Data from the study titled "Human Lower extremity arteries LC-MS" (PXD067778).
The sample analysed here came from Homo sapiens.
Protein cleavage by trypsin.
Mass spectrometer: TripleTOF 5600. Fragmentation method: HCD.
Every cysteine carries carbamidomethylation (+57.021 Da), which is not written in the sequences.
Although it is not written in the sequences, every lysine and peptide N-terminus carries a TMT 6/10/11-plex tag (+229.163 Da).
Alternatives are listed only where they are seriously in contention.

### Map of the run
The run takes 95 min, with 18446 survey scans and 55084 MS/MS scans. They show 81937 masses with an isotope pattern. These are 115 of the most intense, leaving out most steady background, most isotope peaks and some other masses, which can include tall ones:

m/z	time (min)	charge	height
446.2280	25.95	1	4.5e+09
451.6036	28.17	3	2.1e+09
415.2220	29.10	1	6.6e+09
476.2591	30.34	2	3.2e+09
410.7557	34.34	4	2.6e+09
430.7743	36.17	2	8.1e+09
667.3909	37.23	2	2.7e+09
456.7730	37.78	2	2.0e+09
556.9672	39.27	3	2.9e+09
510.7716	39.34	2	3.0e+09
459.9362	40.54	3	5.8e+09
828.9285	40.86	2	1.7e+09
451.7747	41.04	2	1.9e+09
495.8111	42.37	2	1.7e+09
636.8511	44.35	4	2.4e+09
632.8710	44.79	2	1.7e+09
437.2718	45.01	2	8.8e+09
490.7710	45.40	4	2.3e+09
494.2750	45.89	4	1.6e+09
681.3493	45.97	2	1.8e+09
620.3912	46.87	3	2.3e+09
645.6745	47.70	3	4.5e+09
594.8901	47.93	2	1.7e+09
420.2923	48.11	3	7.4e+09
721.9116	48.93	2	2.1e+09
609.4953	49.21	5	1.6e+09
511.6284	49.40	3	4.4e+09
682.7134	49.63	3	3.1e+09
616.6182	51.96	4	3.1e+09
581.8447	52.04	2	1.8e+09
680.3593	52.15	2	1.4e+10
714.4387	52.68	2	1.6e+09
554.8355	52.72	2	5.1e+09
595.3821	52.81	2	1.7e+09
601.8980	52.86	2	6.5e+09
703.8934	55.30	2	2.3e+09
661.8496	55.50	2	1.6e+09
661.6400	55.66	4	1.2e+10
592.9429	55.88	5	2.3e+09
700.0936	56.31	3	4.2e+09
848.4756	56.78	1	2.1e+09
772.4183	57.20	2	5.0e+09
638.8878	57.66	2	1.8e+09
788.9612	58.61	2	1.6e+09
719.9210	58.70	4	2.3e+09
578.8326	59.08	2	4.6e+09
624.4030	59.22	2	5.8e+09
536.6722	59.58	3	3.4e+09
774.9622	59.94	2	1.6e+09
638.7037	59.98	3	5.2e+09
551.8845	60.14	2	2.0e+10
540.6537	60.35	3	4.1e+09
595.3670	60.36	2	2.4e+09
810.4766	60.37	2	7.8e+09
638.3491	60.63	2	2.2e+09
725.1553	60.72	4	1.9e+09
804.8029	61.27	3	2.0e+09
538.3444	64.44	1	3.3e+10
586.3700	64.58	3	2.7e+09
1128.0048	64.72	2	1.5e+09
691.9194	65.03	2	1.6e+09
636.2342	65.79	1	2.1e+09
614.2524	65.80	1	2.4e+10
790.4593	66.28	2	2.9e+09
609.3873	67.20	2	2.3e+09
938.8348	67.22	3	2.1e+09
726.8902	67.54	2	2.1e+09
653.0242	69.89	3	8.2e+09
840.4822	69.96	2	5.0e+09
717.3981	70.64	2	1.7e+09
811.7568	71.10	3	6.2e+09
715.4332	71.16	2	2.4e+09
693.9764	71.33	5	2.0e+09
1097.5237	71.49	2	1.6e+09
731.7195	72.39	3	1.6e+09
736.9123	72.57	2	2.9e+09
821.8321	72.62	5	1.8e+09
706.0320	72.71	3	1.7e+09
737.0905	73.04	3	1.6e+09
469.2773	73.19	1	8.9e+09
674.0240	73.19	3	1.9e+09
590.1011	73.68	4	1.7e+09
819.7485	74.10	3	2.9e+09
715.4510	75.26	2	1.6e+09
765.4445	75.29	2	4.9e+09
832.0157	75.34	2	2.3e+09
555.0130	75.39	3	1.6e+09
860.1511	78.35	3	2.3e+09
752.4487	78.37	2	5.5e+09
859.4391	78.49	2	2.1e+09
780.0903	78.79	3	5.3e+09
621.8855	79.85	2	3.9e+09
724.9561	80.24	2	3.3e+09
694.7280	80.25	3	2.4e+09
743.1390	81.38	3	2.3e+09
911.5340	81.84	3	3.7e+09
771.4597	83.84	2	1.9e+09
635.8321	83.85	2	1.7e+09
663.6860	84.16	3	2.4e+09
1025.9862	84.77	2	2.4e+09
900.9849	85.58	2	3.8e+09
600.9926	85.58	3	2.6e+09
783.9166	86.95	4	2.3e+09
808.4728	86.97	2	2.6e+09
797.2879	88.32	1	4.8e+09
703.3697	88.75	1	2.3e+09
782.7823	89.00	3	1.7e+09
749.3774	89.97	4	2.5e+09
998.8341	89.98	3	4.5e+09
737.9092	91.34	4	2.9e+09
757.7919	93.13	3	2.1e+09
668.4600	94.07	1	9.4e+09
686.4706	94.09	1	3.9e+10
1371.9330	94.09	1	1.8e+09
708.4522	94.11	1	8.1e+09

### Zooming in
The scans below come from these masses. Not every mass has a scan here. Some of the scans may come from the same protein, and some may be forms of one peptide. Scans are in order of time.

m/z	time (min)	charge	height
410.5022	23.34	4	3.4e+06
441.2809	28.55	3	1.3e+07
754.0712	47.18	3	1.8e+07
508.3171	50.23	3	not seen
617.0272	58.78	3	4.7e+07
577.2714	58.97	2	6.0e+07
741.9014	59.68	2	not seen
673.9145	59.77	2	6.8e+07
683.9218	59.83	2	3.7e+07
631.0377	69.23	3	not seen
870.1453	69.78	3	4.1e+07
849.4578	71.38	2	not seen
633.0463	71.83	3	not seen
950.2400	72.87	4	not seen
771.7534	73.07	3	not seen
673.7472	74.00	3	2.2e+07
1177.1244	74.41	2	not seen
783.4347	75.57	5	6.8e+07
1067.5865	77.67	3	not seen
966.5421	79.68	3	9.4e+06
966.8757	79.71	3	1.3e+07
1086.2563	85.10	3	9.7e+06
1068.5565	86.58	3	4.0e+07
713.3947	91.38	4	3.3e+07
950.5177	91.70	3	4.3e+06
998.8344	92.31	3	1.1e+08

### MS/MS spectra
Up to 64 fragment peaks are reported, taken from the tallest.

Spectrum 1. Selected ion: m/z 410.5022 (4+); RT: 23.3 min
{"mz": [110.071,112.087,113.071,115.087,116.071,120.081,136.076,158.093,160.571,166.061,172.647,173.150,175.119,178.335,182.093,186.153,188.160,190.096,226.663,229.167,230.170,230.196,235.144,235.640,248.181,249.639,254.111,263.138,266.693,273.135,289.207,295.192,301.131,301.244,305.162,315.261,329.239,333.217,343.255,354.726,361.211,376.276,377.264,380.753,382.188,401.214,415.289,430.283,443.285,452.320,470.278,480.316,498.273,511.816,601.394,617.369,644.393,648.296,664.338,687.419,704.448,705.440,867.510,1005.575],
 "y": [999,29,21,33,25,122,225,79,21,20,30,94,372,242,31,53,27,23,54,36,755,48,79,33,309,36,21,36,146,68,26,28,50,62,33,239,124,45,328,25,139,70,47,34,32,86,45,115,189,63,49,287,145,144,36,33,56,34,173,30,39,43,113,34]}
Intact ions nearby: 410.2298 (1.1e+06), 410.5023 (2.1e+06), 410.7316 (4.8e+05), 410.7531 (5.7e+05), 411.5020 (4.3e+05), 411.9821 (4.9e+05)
Rank 1: IHHYVVEKR (very high, 99%)
Source protein: Titin (TTN, Q8WZ42)
Fragment assignments: imm. H = 110.071; tag ion = 230.170; y1 = 175.119; b1 = 343.255; b2 = 480.316; a1 = 315.261; imm. Y = 136.076; y2++ = 266.693; y6++ = 511.816; y5++ = 430.283; y1-NH3 = 158.093; int(YV-CO) = 235.144; int(HY-CO) = 273.135; a2 = 452.320; y3-NH3 = 644.393; int(HY) = 301.131; int(YV) = 263.138; y4++ = 380.753; b3 = 617.369; imm. R-NH3 = 112.087

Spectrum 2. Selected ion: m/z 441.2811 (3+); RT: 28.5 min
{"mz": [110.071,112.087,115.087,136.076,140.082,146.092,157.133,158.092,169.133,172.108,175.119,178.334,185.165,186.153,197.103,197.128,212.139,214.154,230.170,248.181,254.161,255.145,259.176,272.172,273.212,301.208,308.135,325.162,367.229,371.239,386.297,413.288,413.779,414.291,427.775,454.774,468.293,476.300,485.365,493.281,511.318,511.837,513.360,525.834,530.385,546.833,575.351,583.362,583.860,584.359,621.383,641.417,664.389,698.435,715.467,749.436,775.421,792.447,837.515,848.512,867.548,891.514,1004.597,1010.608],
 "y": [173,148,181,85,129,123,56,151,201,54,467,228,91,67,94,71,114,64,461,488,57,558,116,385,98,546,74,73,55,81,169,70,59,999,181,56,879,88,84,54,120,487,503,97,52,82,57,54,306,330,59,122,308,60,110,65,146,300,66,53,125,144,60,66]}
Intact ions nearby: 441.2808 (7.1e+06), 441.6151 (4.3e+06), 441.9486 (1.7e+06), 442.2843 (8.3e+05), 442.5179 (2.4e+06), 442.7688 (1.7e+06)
Rank 1: ALVQGRPVPR (very high, 99%)
Source protein: Titin (TTN, Q8WZ42)
Fragment assignments: b2 = 414.291; y4 = 468.293; y2-NH3 = 255.145; b1 = 301.208; b3 = 513.360; y1 = 175.119; tag ion = 230.170; y2 = 272.172; y6-NH3 = 664.389; y7-NH3 = 792.447; int(PV-CO) = 169.133; b6++ = 427.775; a2 = 386.297; y1-NH3 = 158.092; imm. R-NH3 = 112.087; y8-NH3 = 891.514; b4 = 641.417; y9++ = 511.318; a1 = 273.212; b8++ = 525.834; b7++ = 476.300; a3 = 485.365; y3 = 371.239; int(PV) = 197.128; b6-NH3 = 837.515; b5 = 698.435; y9-NH3 = 1004.597; y2-H2O = 254.161; y8++ = 454.774

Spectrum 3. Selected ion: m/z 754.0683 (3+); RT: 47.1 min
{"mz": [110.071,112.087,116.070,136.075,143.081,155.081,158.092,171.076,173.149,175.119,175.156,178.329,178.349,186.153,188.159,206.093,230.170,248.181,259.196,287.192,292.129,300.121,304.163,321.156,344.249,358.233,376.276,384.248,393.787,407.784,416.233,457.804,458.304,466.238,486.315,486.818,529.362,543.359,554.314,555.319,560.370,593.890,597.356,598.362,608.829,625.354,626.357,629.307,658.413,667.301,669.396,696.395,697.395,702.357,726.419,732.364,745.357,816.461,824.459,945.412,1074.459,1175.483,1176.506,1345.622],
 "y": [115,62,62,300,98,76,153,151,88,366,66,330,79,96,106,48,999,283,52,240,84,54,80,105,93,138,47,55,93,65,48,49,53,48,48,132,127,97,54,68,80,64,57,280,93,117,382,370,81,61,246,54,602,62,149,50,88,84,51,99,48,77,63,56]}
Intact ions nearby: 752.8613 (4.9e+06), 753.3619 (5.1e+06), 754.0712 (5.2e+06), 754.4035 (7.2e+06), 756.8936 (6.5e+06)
Rank 1: QKVTGLTENSDYQYR (very high, 99%)
Source protein: Titin (TTN, Q8WZ42)
Fragment assignments: tag ion = 230.170; y4 = 629.307; y1 = 175.119; imm. Y = 136.075; y1-NH3 = 158.092; b1 = 358.233; b5++ = 486.818; y2-NH3 = 321.156; y7 = 945.412; b6++ = 543.359; b11++ = 816.461; b8++ = 658.413; y9 = 1175.483; b3++ = 407.784; b7++ = 593.890; imm. R-NH3 = 112.087; y11 = 1345.622; b4++ = 458.304; y3 = 466.238; y8 = 1074.459

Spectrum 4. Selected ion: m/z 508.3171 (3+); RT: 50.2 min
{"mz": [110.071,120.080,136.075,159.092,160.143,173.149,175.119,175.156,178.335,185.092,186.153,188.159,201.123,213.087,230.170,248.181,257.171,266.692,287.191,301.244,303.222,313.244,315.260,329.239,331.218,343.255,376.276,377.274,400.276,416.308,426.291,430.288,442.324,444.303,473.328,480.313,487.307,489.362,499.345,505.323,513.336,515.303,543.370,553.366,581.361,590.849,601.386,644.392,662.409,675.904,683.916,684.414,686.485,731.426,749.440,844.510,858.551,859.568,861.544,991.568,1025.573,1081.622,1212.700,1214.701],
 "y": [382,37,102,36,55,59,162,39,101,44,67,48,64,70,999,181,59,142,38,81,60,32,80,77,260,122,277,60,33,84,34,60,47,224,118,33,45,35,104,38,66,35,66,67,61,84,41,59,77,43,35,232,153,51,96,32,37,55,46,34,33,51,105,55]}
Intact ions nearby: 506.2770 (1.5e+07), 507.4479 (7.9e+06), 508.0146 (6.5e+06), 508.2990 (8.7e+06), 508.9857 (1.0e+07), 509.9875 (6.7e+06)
Rank 1: IVGYSIEKR (very high, 99%)
Source protein: Titin (TTN, Q8WZ42)
Fragment assignments: tag ion = 230.170; y1 = 175.119; y2++ = 266.692; b1 = 343.255; b3 = 499.345; imm. Y = 136.075; b5 = 749.440; y8++ = 590.849; a1 = 315.260; b4 = 662.409; b4-H2O = 644.392; b5-H2O = 731.426; y7 = 1081.622; b2 = 442.324; y5 = 861.544; b7 = 991.568; b6-H2O = 844.510

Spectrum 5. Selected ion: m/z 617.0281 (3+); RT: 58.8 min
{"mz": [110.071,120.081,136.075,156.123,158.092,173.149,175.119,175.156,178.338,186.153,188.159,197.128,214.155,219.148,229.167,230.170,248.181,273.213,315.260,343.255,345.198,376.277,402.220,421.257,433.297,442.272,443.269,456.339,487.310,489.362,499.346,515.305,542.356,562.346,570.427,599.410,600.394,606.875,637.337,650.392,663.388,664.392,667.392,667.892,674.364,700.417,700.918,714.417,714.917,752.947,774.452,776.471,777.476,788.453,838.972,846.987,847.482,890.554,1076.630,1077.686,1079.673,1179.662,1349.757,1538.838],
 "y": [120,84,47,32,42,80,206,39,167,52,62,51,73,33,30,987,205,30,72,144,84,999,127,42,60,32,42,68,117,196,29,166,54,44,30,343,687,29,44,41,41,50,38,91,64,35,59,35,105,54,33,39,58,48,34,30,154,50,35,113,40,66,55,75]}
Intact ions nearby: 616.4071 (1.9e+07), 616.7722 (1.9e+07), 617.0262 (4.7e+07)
Rank 1: DGLPLKESEFVR via the M+1 peak (very high, 99%)
Source protein: Titin (TTN, Q8WZ42)
Fragment assignments: tag ion = 230.170; y1 = 175.119; b3 = 515.305; b2 = 402.220; a3 = 487.310; y10-H2O++ = 714.917; y9++ 13C = 667.892; b1 = 345.198; imm. F = 120.081; y5 = 637.337; y3 = 421.257; y1-NH3 = 158.092; y9++ = 667.392; b9++ = 714.417

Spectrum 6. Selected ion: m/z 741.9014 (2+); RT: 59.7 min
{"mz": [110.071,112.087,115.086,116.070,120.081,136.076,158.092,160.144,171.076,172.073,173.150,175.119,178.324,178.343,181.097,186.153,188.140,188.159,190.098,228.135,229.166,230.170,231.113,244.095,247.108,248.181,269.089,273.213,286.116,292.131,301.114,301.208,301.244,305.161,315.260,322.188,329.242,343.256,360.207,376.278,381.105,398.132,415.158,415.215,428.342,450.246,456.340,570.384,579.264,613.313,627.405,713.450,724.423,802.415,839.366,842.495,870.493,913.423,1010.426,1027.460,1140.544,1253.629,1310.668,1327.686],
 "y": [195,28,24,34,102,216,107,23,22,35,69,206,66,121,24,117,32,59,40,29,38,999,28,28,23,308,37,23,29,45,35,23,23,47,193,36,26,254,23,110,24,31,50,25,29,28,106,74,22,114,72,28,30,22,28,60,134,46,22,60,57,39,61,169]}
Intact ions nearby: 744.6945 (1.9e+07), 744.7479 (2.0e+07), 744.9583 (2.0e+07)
Rank 1: LINGNEYQFR (very high, 99%)
Source protein: Titin (TTN, Q8WZ42)
Fragment assignments: tag ion = 230.170; b1 = 343.256; imm. Y = 136.076; y1 = 175.119; a1 = 315.260; b6 = 870.493; y4 = 613.313; y1-NH3 = 158.092; b2 = 456.340; imm. F = 120.081; b3 = 570.384; b4 = 627.405; a6 = 842.495; y8 = 1027.460; y9 = 1140.544; int(NGNE) = 415.158; y2-NH3 = 305.161; y7 = 913.423; y2 = 322.188; int(GNE) = 301.114; b5-NH3 = 724.423; int(NGN) = 286.116; a2 = 428.342; y3 = 450.246; imm. R-NH3 = 112.087; y6-NH3 = 839.366; y8-NH3 = 1010.426

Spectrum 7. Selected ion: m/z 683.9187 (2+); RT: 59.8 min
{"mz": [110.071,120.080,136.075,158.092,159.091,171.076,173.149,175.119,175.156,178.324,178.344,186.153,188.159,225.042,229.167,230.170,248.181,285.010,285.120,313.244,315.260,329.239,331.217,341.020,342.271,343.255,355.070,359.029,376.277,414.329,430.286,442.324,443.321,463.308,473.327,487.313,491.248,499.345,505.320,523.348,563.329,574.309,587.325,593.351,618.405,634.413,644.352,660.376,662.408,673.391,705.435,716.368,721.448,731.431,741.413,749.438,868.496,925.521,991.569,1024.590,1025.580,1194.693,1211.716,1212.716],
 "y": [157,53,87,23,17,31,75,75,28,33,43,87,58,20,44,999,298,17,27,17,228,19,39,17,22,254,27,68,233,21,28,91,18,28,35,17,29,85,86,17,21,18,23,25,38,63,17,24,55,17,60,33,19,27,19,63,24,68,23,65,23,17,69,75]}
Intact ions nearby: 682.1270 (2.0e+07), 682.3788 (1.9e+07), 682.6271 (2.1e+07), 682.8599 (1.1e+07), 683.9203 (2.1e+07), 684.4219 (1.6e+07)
Relative to scan 4, the neutral mass is about 156.11 Da lighter. The peaks in common include scan 4's b1, b2, b3, b4, b5 and b7. Shifted by that mass: scan 4's y5 to 705.435 (y4 here), y7 to 925.521 (y6 here).
Rank 1: IVGYSIEK (very high, 99%)
Source protein: Titin (TTN, Q8WZ42)
Fragment assignments: tag ion = 230.170; b1 = 343.255; y1 = 376.277; a1 = 315.260; b2 = 442.324; imm. Y = 136.075; y2 = 505.320; b3 = 499.345; y6 = 925.521; y7 = 1024.590; b5 = 749.438; a4 = 634.413; y4 = 705.435; b4 = 662.408; y3 = 618.405; b5-H2O = 731.431; y5 = 868.496; b7 = 991.569; a2 = 414.329; a5 = 721.448; y2-H2O = 487.313

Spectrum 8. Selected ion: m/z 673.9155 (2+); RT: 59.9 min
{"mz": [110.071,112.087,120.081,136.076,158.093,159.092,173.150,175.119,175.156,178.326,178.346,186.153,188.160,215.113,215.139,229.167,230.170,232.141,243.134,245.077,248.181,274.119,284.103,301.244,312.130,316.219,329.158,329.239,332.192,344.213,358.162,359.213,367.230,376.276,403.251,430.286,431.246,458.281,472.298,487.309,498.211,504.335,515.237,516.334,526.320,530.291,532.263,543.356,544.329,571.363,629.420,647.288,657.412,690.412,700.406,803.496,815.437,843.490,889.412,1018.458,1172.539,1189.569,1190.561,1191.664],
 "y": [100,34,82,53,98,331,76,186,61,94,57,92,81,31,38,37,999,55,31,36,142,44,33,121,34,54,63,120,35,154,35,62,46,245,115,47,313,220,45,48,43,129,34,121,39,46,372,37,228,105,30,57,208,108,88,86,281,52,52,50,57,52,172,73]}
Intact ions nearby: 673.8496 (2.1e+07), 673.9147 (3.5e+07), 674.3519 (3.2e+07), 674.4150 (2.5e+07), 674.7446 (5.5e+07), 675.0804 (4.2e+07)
Rank 1: NSILWQK (very high, 99%)
Source protein: Titin (TTN, Q8WZ42)
Fragment assignments: tag ion = 230.170; imm. W = 159.092; b2 = 431.246; y1 = 376.276; b3 = 544.329; b4 = 657.412; b1 = 344.213; y2 = 504.335; a3 = 516.334; a2 = 403.251; y3 = 690.412; y4 = 803.496; a1 = 316.219; b5 = 843.490; y2-NH3 = 487.309; b3-H2O = 526.320; a4 = 629.420
Probably mixed in: VELEDWNGR (2+, m/z 673.85): y1 = 175.119; y2 = 232.141; b2 = 458.281; y4 = 532.263; b3 = 571.363; y5 = 647.288; b4 = 700.406; b5 = 815.437; y7 = 889.412; y8 = 1018.458

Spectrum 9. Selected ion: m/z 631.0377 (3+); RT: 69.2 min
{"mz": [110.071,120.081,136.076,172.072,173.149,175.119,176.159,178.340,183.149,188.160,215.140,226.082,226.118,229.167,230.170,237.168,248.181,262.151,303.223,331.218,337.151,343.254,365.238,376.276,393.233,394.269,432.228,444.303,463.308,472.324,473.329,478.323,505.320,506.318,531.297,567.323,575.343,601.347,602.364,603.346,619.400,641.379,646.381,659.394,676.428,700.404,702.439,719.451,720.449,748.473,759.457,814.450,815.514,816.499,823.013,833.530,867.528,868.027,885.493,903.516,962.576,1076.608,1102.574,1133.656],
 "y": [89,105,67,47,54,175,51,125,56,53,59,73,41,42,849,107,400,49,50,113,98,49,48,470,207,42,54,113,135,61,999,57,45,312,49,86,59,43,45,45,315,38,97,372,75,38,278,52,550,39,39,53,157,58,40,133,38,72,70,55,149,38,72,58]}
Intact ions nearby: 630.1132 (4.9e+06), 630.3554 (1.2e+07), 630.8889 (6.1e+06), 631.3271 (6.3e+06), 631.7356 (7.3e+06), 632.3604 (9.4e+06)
Rank 1: YILTIENGVGEPK (very high, 99%)
Source protein: Titin (TTN, Q8WZ42)
Fragment assignments: y2 = 473.329; tag ion = 230.170; b4 = 720.449; y1 = 376.276; y4 = 659.394; b3 = 619.400; b2 = 506.318; b4-H2O = 702.439; b1 = 393.233; b6 = 962.576; b5 = 833.530; y2++ = 237.168; imm. Y = 136.076; int(LT) = 215.140; a2 = 478.323; a1 = 365.238; int(NG) = 172.072; y4-H2O = 641.379

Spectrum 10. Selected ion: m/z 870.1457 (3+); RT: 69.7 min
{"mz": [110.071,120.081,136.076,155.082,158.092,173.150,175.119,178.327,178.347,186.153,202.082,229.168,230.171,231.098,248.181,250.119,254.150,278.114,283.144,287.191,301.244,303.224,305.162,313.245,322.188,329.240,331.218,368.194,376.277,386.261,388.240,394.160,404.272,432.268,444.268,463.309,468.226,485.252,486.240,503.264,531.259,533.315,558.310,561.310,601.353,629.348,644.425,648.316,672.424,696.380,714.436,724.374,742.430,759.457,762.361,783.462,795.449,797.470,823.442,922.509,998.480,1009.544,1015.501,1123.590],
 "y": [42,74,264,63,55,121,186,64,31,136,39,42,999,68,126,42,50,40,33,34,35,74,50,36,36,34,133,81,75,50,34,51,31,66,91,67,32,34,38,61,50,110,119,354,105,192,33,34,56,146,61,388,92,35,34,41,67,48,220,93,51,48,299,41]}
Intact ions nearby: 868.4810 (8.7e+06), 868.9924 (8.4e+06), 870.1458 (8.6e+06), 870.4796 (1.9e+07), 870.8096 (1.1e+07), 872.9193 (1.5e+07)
Rank 1: TTEYVVSNLKPGVNYYFR (very high, 99%)
Source protein: Titin (TTN, Q8WZ42)
Fragment assignments: tag ion = 230.171; b4 = 724.374; b3 = 561.310; y8 = 1015.501; imm. Y = 136.076; b5 = 823.442; y1 = 175.119; a4 = 696.380; b1 = 331.218; a3 = 533.315; b6 = 922.509; int(PGVN) = 368.194; a1 = 303.224; imm. F = 120.081; int(TE) = 231.098; a5 = 795.449; b2 = 432.268; int(PG) = 155.082; int(SNLK) = 672.424; y1-NH3 = 158.092; int(TEY) = 394.160; y8-NH3 = 998.480; int(PGVNY) = 531.259; y2-NH3 = 305.162; int(PGV) = 254.150; b7 = 1009.544; b10++ = 797.470; int(NY-CO) = 250.119; b8 = 1123.590; int(NY) = 278.114; int(SN) = 202.082; y2 = 322.188; y4 = 648.316; y3 = 485.252; y5 = 762.361; y3-NH3 = 468.226; a2 = 404.272

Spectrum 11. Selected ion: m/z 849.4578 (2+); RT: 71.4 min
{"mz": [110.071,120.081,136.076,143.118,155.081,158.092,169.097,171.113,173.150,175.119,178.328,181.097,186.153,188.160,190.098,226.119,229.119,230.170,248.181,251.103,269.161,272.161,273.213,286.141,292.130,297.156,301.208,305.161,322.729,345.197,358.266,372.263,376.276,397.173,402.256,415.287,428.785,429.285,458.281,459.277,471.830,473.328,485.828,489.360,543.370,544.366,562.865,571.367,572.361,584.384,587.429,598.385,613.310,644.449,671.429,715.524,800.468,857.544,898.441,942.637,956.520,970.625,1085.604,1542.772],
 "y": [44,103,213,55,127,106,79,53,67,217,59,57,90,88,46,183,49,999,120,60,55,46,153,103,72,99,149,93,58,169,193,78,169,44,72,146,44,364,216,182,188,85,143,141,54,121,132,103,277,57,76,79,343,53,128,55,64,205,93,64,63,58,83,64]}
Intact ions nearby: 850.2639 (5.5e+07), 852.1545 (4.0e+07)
Rank 1: ATGLVEGLDYQFR (very high, 99%)
Source protein: Titin (TTN, Q8WZ42)
Fragment assignments: tag ion = 230.170; y4 = 613.310; b4 = 572.361; y1 = 175.119; imm. Y = 136.076; b3 = 459.277; a1 = 273.213; b1 = 301.208; b5 = 671.429; a4 = 544.366; y1-NH3 = 158.092; imm. F = 120.081; int(VEG) = 286.141; y2-NH3 = 305.161; y7 = 898.441; b9 = 1085.604; b2 = 402.256; b6 = 800.468; int(TGL) = 272.161

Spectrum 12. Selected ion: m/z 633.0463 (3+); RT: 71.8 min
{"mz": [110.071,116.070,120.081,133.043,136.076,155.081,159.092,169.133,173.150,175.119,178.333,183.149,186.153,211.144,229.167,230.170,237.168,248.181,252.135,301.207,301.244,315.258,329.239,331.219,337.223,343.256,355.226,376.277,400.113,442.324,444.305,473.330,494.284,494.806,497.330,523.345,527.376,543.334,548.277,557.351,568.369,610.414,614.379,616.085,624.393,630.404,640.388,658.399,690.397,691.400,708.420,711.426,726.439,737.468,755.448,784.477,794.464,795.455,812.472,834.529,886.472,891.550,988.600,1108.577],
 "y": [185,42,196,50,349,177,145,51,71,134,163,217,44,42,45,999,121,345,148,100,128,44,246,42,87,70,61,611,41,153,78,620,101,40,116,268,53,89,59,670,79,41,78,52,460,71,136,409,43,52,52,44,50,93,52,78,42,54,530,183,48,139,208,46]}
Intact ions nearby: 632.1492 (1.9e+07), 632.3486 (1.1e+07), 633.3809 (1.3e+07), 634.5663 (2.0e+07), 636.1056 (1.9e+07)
Rank 1: VLDTPGPPGPITFK (very high, 99%)
Source protein: Titin (TTN, Q8WZ42)
Fragment assignments: tag ion = 230.170; b3 = 557.351; y1 = 376.277; b6 = 812.472; y3 = 624.393; b4 = 658.399; y2 = 523.345; b1 = 329.239; int(PI-CO) = 183.149; y7 = 988.600; imm. F = 120.081; y5 = 834.529; int(PG) = 155.081; b2 = 442.324; int(PGP) = 252.135; y6 = 891.550; b4-H2O = 640.388; a1 = 301.244; y8++ = 543.334; a6 = 784.477; a4 = 630.404; b5 = 755.448; int(PI) = 211.144; b6-H2O = 794.464; y7++ = 494.806

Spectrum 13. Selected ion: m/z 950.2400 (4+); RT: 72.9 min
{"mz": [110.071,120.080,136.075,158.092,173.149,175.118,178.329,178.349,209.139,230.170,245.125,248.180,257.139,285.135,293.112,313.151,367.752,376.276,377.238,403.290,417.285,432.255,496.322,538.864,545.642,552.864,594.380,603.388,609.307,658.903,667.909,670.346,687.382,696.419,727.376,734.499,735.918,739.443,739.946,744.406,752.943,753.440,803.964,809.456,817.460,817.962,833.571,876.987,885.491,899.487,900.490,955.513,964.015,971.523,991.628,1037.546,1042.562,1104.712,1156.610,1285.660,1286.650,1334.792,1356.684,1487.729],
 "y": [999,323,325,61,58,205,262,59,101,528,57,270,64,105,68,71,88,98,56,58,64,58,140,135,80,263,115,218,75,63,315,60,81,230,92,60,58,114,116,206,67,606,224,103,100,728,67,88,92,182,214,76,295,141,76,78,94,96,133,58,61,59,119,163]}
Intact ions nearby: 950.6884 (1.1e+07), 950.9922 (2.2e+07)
Rank 1: FKVTGLTEGNEYEFHVMAENAAGVGPASGISR via the M+1 peak (very high, 99%)
Source protein: Titin (TTN, Q8WZ42)
Fragment assignments: imm. H = 110.071; b11++ = 817.962; b10++ = 753.440; tag ion = 230.170; imm. Y = 136.075; imm. F = 120.080; b8++ = 667.909; b13++ = 964.015; b6++ = 552.864; b9++ = 696.419; b7++ = 603.388; y10 = 900.490; y8 = 744.406; y1 = 175.118; b12++ = 899.487; y16 = 1487.729; y11 = 971.523; b5++ = 496.322; y13 = 1156.610; y15 = 1356.684; b7-H2O++ = 594.380; int(FH) = 285.135; b11-NH3++ = 809.456; b6 = 1104.712; y12 = 1042.562; y8-NH3 = 727.376; b2++ = 367.752; y7 = 687.382; b14++ = 1037.546; b5 = 991.628; b13-NH3++ = 955.513; int(GPAS) = 313.151; int(EY) = 293.112; b3 = 833.571; b3++ = 417.285; int(FH-CO) = 257.139; b8-H2O++ = 658.903; y1-NH3 = 158.092; b2 = 734.499; y7-NH3 = 670.346; b8 = 1334.792; y4 = 432.255; y14 = 1285.660; y2-NH3 = 245.125; b1 = 377.238

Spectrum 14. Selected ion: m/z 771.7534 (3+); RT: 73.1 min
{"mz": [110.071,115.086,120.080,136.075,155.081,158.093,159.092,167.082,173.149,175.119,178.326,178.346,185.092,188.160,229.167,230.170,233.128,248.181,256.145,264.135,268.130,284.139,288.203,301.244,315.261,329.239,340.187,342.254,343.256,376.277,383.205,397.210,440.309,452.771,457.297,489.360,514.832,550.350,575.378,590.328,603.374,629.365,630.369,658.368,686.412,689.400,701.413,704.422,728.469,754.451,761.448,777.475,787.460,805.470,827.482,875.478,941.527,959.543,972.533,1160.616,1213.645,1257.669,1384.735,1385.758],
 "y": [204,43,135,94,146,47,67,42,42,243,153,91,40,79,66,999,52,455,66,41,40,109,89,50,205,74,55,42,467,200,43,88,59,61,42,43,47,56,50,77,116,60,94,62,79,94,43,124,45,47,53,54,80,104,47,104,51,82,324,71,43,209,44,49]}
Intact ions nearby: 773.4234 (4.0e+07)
Rank 1: LPYTTPGPPSTPWVTNVTR (very high, 99%)
Source protein: Titin (TTN, Q8WZ42)
Fragment assignments: tag ion = 230.170; b1 = 343.256; y8 = 972.533; y1 = 175.119; y11 = 1257.669; a1 = 315.261; b4 = 704.422; b3 = 603.374; y7 = 875.478; b5 = 805.470; y6 = 689.400; imm. Y = 136.075; b7 = 959.543; b5-H2O = 787.460; b4-H2O = 686.412; y5 = 590.328; y10 = 1160.616; imm. W = 159.092; b2 = 440.309; a5 = 777.475; b7-H2O = 941.527; a3 = 575.378; y1-NH3 = 158.093

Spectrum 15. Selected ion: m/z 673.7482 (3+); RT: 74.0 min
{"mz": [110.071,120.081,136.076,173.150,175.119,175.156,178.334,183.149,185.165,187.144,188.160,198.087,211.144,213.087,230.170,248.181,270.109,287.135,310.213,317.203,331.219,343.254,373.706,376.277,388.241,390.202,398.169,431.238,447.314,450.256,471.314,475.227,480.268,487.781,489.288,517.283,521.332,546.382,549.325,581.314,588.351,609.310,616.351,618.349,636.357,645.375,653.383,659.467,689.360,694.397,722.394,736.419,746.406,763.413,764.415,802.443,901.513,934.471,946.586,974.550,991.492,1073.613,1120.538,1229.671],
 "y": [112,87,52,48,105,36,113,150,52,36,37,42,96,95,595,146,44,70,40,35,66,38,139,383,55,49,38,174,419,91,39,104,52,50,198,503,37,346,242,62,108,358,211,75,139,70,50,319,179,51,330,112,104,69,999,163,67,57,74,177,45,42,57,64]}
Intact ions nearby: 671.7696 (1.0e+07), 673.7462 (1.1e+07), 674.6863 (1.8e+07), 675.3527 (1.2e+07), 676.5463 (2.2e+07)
Rank 1: YGVSQPLVSSIIVAK (very high, 99%)
Source protein: Titin (TTN, Q8WZ42)
Fragment assignments: b5 = 764.415; tag ion = 230.170; y2 = 447.314; y1 = 376.277; y3 = 546.382; y4 = 659.467; b3 = 549.325; b7 = 974.550; b4 = 636.357; a5 = 736.419; b5-H2O = 746.406; b2 = 450.256; b4-H2O = 618.349; b10-H2O = 1229.671; imm. Y = 136.076; b8 = 1073.613; int(PLV) = 310.213; a3 = 521.332

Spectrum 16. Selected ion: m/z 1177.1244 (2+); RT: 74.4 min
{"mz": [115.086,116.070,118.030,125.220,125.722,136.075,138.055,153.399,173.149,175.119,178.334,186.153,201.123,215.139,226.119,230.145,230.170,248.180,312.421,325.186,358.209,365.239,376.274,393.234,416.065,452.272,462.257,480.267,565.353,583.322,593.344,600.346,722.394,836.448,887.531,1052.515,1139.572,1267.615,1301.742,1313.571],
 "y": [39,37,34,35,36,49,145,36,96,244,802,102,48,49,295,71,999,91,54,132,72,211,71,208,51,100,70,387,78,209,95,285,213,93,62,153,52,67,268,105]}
Rank 1: YSIENTDSSSLLTIPQVTR (high, 90%)
Source protein: Titin (TTN, Q8WZ42)
Fragment assignments: tag ion = 230.170; b2 = 480.267; int(PQ) = 226.119; y5 = 600.346; y12 = 1301.742; y1 = 175.119; b4 = 722.394; a1 = 365.239; y5-NH3 = 583.322; b1 = 393.234; b7 = 1052.515; int(PQV) = 325.186; a2 = 452.272; b3 = 593.344; a3 = 565.353; y3-NH3 = 358.209; b2-H2O = 462.257; imm. Y = 136.075; int(LT) = 215.139; int(SI) = 201.123

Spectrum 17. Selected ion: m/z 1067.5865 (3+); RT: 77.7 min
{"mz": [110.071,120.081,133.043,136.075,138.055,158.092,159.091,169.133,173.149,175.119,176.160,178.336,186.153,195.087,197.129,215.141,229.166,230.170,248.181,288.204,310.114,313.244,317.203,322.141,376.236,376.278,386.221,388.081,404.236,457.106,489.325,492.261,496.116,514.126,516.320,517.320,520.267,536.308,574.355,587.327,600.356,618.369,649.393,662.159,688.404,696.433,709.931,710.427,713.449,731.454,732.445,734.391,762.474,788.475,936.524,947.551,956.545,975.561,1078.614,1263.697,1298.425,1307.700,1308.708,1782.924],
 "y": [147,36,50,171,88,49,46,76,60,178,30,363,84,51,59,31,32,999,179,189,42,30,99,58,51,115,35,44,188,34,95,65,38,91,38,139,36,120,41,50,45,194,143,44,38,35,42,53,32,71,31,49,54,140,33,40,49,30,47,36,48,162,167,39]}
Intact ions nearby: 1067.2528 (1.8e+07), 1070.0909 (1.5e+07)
Rank 1: SSITLGWSKPVYDGGSAVTGYVVEIR via the M+1 peak (high, 90%)
Source protein: Titin (TTN, Q8WZ42)
Fragment assignments: tag ion = 230.170; b4 = 618.369; y2 = 288.204; b2 = 404.236; y1 = 175.119; imm. Y = 136.075; y13 13C = 1308.708; y13 = 1307.700; b6 = 788.475; b3 = 517.320; b1 = 317.203; a3 = 489.325; b5 = 731.454; int(TGY) = 322.141; b9++ 13C = 710.427; b7-H2O = 956.545; y1-NH3 = 158.092; imm. W = 159.091; b4-H2O = 600.356; b9++ = 709.931; y4 = 516.320; int(GWSK) = 688.404; y8 = 936.524; b5-H2O = 713.449

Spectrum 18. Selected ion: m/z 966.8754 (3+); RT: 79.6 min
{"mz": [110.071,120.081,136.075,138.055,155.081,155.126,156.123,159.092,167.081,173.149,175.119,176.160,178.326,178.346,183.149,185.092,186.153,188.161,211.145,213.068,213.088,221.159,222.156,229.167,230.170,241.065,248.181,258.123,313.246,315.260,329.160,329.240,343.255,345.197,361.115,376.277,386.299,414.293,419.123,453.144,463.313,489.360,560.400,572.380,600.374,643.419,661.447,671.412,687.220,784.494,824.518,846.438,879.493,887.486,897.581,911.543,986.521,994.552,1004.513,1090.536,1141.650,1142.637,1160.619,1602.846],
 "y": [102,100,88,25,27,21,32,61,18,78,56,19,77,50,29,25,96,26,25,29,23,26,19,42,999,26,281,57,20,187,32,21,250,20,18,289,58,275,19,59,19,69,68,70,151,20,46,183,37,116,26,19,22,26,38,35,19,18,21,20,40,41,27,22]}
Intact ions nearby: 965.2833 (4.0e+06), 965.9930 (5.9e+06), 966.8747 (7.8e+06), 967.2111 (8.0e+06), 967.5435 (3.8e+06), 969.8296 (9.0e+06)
Rank 1: LAWALIEDKCEAQSYTAIK via the M+1 peak (very high, 98%)
Source protein: Titin (TTN, Q8WZ42)
Fragment assignments: tag ion = 230.170; y1 = 376.277; b2 = 414.293; b1 = 343.255; a1 = 315.260; b4 = 671.412; b3 = 600.374; b5 = 784.494; imm. Y = 136.075; a3 = 572.380; y2 = 489.360; y3 = 560.400; imm. W = 159.092; a2 = 386.299; int(AW) = 258.123; y4 = 661.447; b8 = 1141.650; b6 = 897.581; y6 = 911.543; int(AWA) = 329.160; b16-H2O++ = 1160.619; y5 = 824.518; a4 = 643.419

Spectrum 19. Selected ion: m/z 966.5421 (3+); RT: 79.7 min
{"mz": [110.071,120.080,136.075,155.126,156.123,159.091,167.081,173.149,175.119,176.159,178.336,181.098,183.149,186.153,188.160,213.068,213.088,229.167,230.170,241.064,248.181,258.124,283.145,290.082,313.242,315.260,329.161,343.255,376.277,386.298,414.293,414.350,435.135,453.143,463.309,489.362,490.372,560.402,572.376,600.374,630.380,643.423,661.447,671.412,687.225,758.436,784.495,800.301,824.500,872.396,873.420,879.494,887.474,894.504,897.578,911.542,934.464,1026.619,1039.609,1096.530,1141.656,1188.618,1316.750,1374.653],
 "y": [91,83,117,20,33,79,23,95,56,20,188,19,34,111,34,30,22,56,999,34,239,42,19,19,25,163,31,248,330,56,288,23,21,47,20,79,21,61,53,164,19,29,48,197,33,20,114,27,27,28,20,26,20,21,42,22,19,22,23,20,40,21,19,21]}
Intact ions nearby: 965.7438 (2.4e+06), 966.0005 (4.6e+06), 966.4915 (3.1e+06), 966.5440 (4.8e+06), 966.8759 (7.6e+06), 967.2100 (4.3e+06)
Rank 1: LAWALIEDKCEAQSYTAIK (very high, 99%)
Source protein: Titin (TTN, Q8WZ42)
Fragment assignments: tag ion = 230.170; y1 = 376.277; b2 = 414.293; b1 = 343.255; b4 = 671.412; b3 = 600.374; a1 = 315.260; imm. Y = 136.075; b5 = 784.495; y2 = 489.362; imm. W = 159.091; y3 = 560.402; a2 = 386.298; a3 = 572.376; y4 = 661.447; b6 = 897.578; int(AW) = 258.124; b8 = 1141.656; int(AWA) = 329.161; y7 = 1039.609; y6 = 911.542; b7 = 1026.619; b11++ = 894.504; int(CE) = 290.082

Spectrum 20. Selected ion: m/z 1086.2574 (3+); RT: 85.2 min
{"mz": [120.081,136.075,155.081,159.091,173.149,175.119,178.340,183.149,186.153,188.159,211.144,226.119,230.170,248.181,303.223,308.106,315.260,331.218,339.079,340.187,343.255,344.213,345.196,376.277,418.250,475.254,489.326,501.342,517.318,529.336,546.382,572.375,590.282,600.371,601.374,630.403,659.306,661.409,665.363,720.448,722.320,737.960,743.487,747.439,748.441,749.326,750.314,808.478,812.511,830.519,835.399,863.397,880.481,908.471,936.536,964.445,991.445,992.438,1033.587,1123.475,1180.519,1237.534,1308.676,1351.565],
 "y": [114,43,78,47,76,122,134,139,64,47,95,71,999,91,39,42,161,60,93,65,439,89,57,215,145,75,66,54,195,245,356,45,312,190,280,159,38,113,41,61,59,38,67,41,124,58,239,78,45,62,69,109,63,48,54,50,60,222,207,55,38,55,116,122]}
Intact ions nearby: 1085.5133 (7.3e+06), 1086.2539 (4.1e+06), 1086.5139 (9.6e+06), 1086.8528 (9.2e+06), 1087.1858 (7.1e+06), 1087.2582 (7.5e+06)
Rank 1: TSVILSWTKPDFDGGSVITEYVVER (high, 90%)
Source protein: Titin (TTN, Q8WZ42)
Fragment assignments: tag ion = 230.170; b3 = 517.318; b4 = 630.403; b2 = 418.250; y1 = 175.119; y12 = 1308.676; imm. F = 120.081; b5 = 743.487; a3 = 489.326; b6 = 830.519; b1 = 331.218; imm. W = 159.091; b6-H2O = 812.511; imm. Y = 136.075; y5 = 665.363; a1 = 303.223; b9++ = 737.960

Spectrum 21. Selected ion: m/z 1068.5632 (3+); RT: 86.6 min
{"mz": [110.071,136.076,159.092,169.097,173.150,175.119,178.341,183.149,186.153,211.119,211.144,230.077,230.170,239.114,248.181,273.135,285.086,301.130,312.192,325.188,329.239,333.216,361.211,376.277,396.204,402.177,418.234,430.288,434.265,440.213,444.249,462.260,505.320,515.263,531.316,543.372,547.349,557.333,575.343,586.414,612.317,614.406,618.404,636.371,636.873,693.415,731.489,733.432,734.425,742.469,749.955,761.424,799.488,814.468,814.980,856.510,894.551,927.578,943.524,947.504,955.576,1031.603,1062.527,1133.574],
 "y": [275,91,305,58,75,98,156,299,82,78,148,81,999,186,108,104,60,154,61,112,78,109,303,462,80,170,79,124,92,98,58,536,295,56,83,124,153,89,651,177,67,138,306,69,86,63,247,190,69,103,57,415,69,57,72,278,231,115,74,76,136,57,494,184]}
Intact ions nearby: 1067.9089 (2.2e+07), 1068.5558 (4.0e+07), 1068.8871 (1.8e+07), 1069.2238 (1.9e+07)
Rank 1: MTLWWDAPLNDGCAPITHYIIEK via the M+1 peak (high, 85%) or anything else (very low, 15%)
Source protein: Titin (TTN, Q8WZ42)
Fragment assignments: tag ion = 230.170; b3 = 575.343; b2 = 462.260; b6 = 1062.527; y1 = 376.277; b4 = 761.424; y3 = 618.404; imm. W = 159.092; b1 = 361.211; int(PL-CO) = 183.149; y2 = 505.320; imm. H = 110.071; y4 = 731.489; y5 = 894.551; a4 = 733.432; int(TH) = 239.114; b7 = 1133.574; int(THY) = 402.177; int(HY) = 301.130; a3 = 547.349; int(PL) = 211.144; int(PLN) = 325.188; a1 = 333.216; int(HY-CO) = 273.135; int(PLND) = 440.213; a2 = 434.265; imm. Y = 136.076; b3-H2O = 557.333; int(ND) = 230.077; int(TH-CO) = 211.119; b5 = 947.504; int(PITHY) = 612.317; int(PIT) = 312.192; b2-H2O = 444.249; int(AP) = 169.097; y6 = 1031.603; int(ITHY) = 515.263

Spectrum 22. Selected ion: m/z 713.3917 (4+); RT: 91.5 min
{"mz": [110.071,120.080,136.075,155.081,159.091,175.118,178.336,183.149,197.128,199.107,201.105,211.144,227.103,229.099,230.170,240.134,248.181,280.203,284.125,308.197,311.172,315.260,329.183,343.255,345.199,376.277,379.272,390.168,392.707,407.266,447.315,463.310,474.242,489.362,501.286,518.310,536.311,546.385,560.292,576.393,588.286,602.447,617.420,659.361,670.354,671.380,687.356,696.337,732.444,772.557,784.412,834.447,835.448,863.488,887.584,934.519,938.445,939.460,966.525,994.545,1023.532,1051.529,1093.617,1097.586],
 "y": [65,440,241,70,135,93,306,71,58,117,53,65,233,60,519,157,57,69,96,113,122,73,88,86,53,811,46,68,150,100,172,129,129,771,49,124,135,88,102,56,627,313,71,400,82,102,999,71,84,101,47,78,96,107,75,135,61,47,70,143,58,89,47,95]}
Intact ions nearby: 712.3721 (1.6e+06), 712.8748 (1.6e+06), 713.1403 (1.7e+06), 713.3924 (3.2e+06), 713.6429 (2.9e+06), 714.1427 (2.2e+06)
Rank 1: DENVPPIVEFGPEYFDGLIIK via the M+1 peak (very high, 99%)
Source protein: Titin (TTN, Q8WZ42)
Fragment assignments: b4 = 687.356; y1 = 376.277; y2 = 489.362; b3 = 588.286; tag ion = 230.170; imm. F = 120.080; a4 = 659.361; y3 = 602.447; imm. Y = 136.075; int(PE) = 227.103; b7 = 994.545; int(PPIVE) = 536.311; b2 = 474.242; int(NVP) = 311.172; int(PE-CO) = 199.107; int(PPI) = 308.197; a3 = 560.292; y5 = 772.557; int(VPPI) = 407.266; int(GPE) = 284.125; y6 = 887.584; int(PI-CO) = 183.149; int(GP) = 155.081; int(PEY) = 390.168; int(PI) = 211.144; int(VP) = 197.128; b1 = 345.199; b5 = 784.412; b8 = 1093.617

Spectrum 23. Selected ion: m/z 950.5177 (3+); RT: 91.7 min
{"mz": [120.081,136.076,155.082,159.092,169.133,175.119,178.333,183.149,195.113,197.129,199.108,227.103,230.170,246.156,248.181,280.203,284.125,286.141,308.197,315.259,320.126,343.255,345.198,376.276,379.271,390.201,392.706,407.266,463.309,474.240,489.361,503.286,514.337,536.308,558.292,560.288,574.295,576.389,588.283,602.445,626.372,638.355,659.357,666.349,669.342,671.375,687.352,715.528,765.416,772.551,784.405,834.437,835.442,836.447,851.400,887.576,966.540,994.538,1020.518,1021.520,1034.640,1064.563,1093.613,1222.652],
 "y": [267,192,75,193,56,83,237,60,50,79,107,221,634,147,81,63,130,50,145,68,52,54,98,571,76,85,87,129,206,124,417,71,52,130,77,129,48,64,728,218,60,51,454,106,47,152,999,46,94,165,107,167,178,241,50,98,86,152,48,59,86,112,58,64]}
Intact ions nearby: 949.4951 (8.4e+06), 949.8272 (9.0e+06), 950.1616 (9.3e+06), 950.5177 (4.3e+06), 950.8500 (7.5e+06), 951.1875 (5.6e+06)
Rank 1: DENVPPIVEFGPEYFDGLIIK (very high, 99%)
Source protein: Titin (TTN, Q8WZ42)
Fragment assignments: b4 = 687.352; b3 = 588.283; tag ion = 230.170; y1 = 376.276; a4 = 659.357; y2 = 489.361; imm. F = 120.081; int(PE) = 227.103; y3 = 602.445; imm. Y = 136.076; y5 = 772.551; b7 = 994.538; int(PPI) = 308.197; int(GPE) = 284.125; int(PPIVE) = 536.308; a3 = 560.288; int(VPPI) = 407.266; b2 = 474.240; int(PE-CO) = 199.108; b5 = 784.405; y6 = 887.576; b1 = 345.198; y7 = 1034.640; a7 = 966.540; int(VP) = 197.129; int(GP) = 155.082; b9 = 1222.652; b8 = 1093.613; int(VP-CO) = 169.133; int(FDG) = 320.126; int(PP) = 195.113; int(DGL) = 286.141; b4-H2O = 669.342; y4 = 715.528

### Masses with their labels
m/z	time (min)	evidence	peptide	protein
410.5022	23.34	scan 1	IHHYVVEKR	TTN
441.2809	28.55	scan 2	ALVQGRPVPR	TTN
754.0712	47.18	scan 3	QKVTGLTENSDYQYR	TTN
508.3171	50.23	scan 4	IVGYSIEKR	TTN
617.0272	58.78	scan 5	DGLPLKESEFVR via the M+1 peak	TTN
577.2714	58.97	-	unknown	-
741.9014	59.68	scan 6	LINGNEYQFR	TTN
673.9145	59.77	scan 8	NSILWQK	TTN
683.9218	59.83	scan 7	IVGYSIEK	TTN
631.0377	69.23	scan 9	YILTIENGVGEPK	TTN
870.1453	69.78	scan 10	TTEYVVSNLKPGVNYYFR	TTN
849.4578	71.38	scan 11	ATGLVEGLDYQFR	TTN
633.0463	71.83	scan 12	VLDTPGPPGPITFK	TTN
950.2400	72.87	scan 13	FKVTGLTEGNEYEFHVMAENAAGVGPASGISR via the M+1 peak	TTN
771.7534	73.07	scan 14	LPYTTPGPPSTPWVTNVTR	TTN
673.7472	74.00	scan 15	YGVSQPLVSSIIVAK	TTN
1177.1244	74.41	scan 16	YSIENTDSSSLLTIPQVTR	TTN
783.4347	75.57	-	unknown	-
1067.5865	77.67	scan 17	SSITLGWSKPVYDGGSAVTGYVVEIR via the M+1 peak	TTN
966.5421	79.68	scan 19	LAWALIEDKCEAQSYTAIK	TTN
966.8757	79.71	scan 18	LAWALIEDKCEAQSYTAIK via the M+1 peak	TTN
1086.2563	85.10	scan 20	TSVILSWTKPDFDGGSVITEYVVER	TTN
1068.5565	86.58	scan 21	MTLWWDAPLNDGCAPITHYIIEK via the M+1 peak	TTN
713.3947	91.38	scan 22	DENVPPIVEFGPEYFDGLIIK via the M+1 peak	TTN
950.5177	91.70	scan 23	DENVPPIVEFGPEYFDGLIIK	TTN
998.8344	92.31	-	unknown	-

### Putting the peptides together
- Scans 1, 2, 3, 4, 5, 6, 7, 8, 9, 10, 11, 12, 13, 14, 15, 16, 17, 18, 19, 20, 21, 22 and 23: 21 peptides of Titin (TTN, Q8WZ42). These scans cover residues 27592-27610, 27639-27645, 28052-28066, 28108-28133, 28151-28168, 28245-28263, 28269-28281, 28404-28428, 28527-28538, 28664-28678, 28745-28757, 28813-28821, 28878-28898, 28907-28916, 28996-29018, 29024-29052, 29139-29170, 29372-29385 and 29407-29415 of its 34350 residues.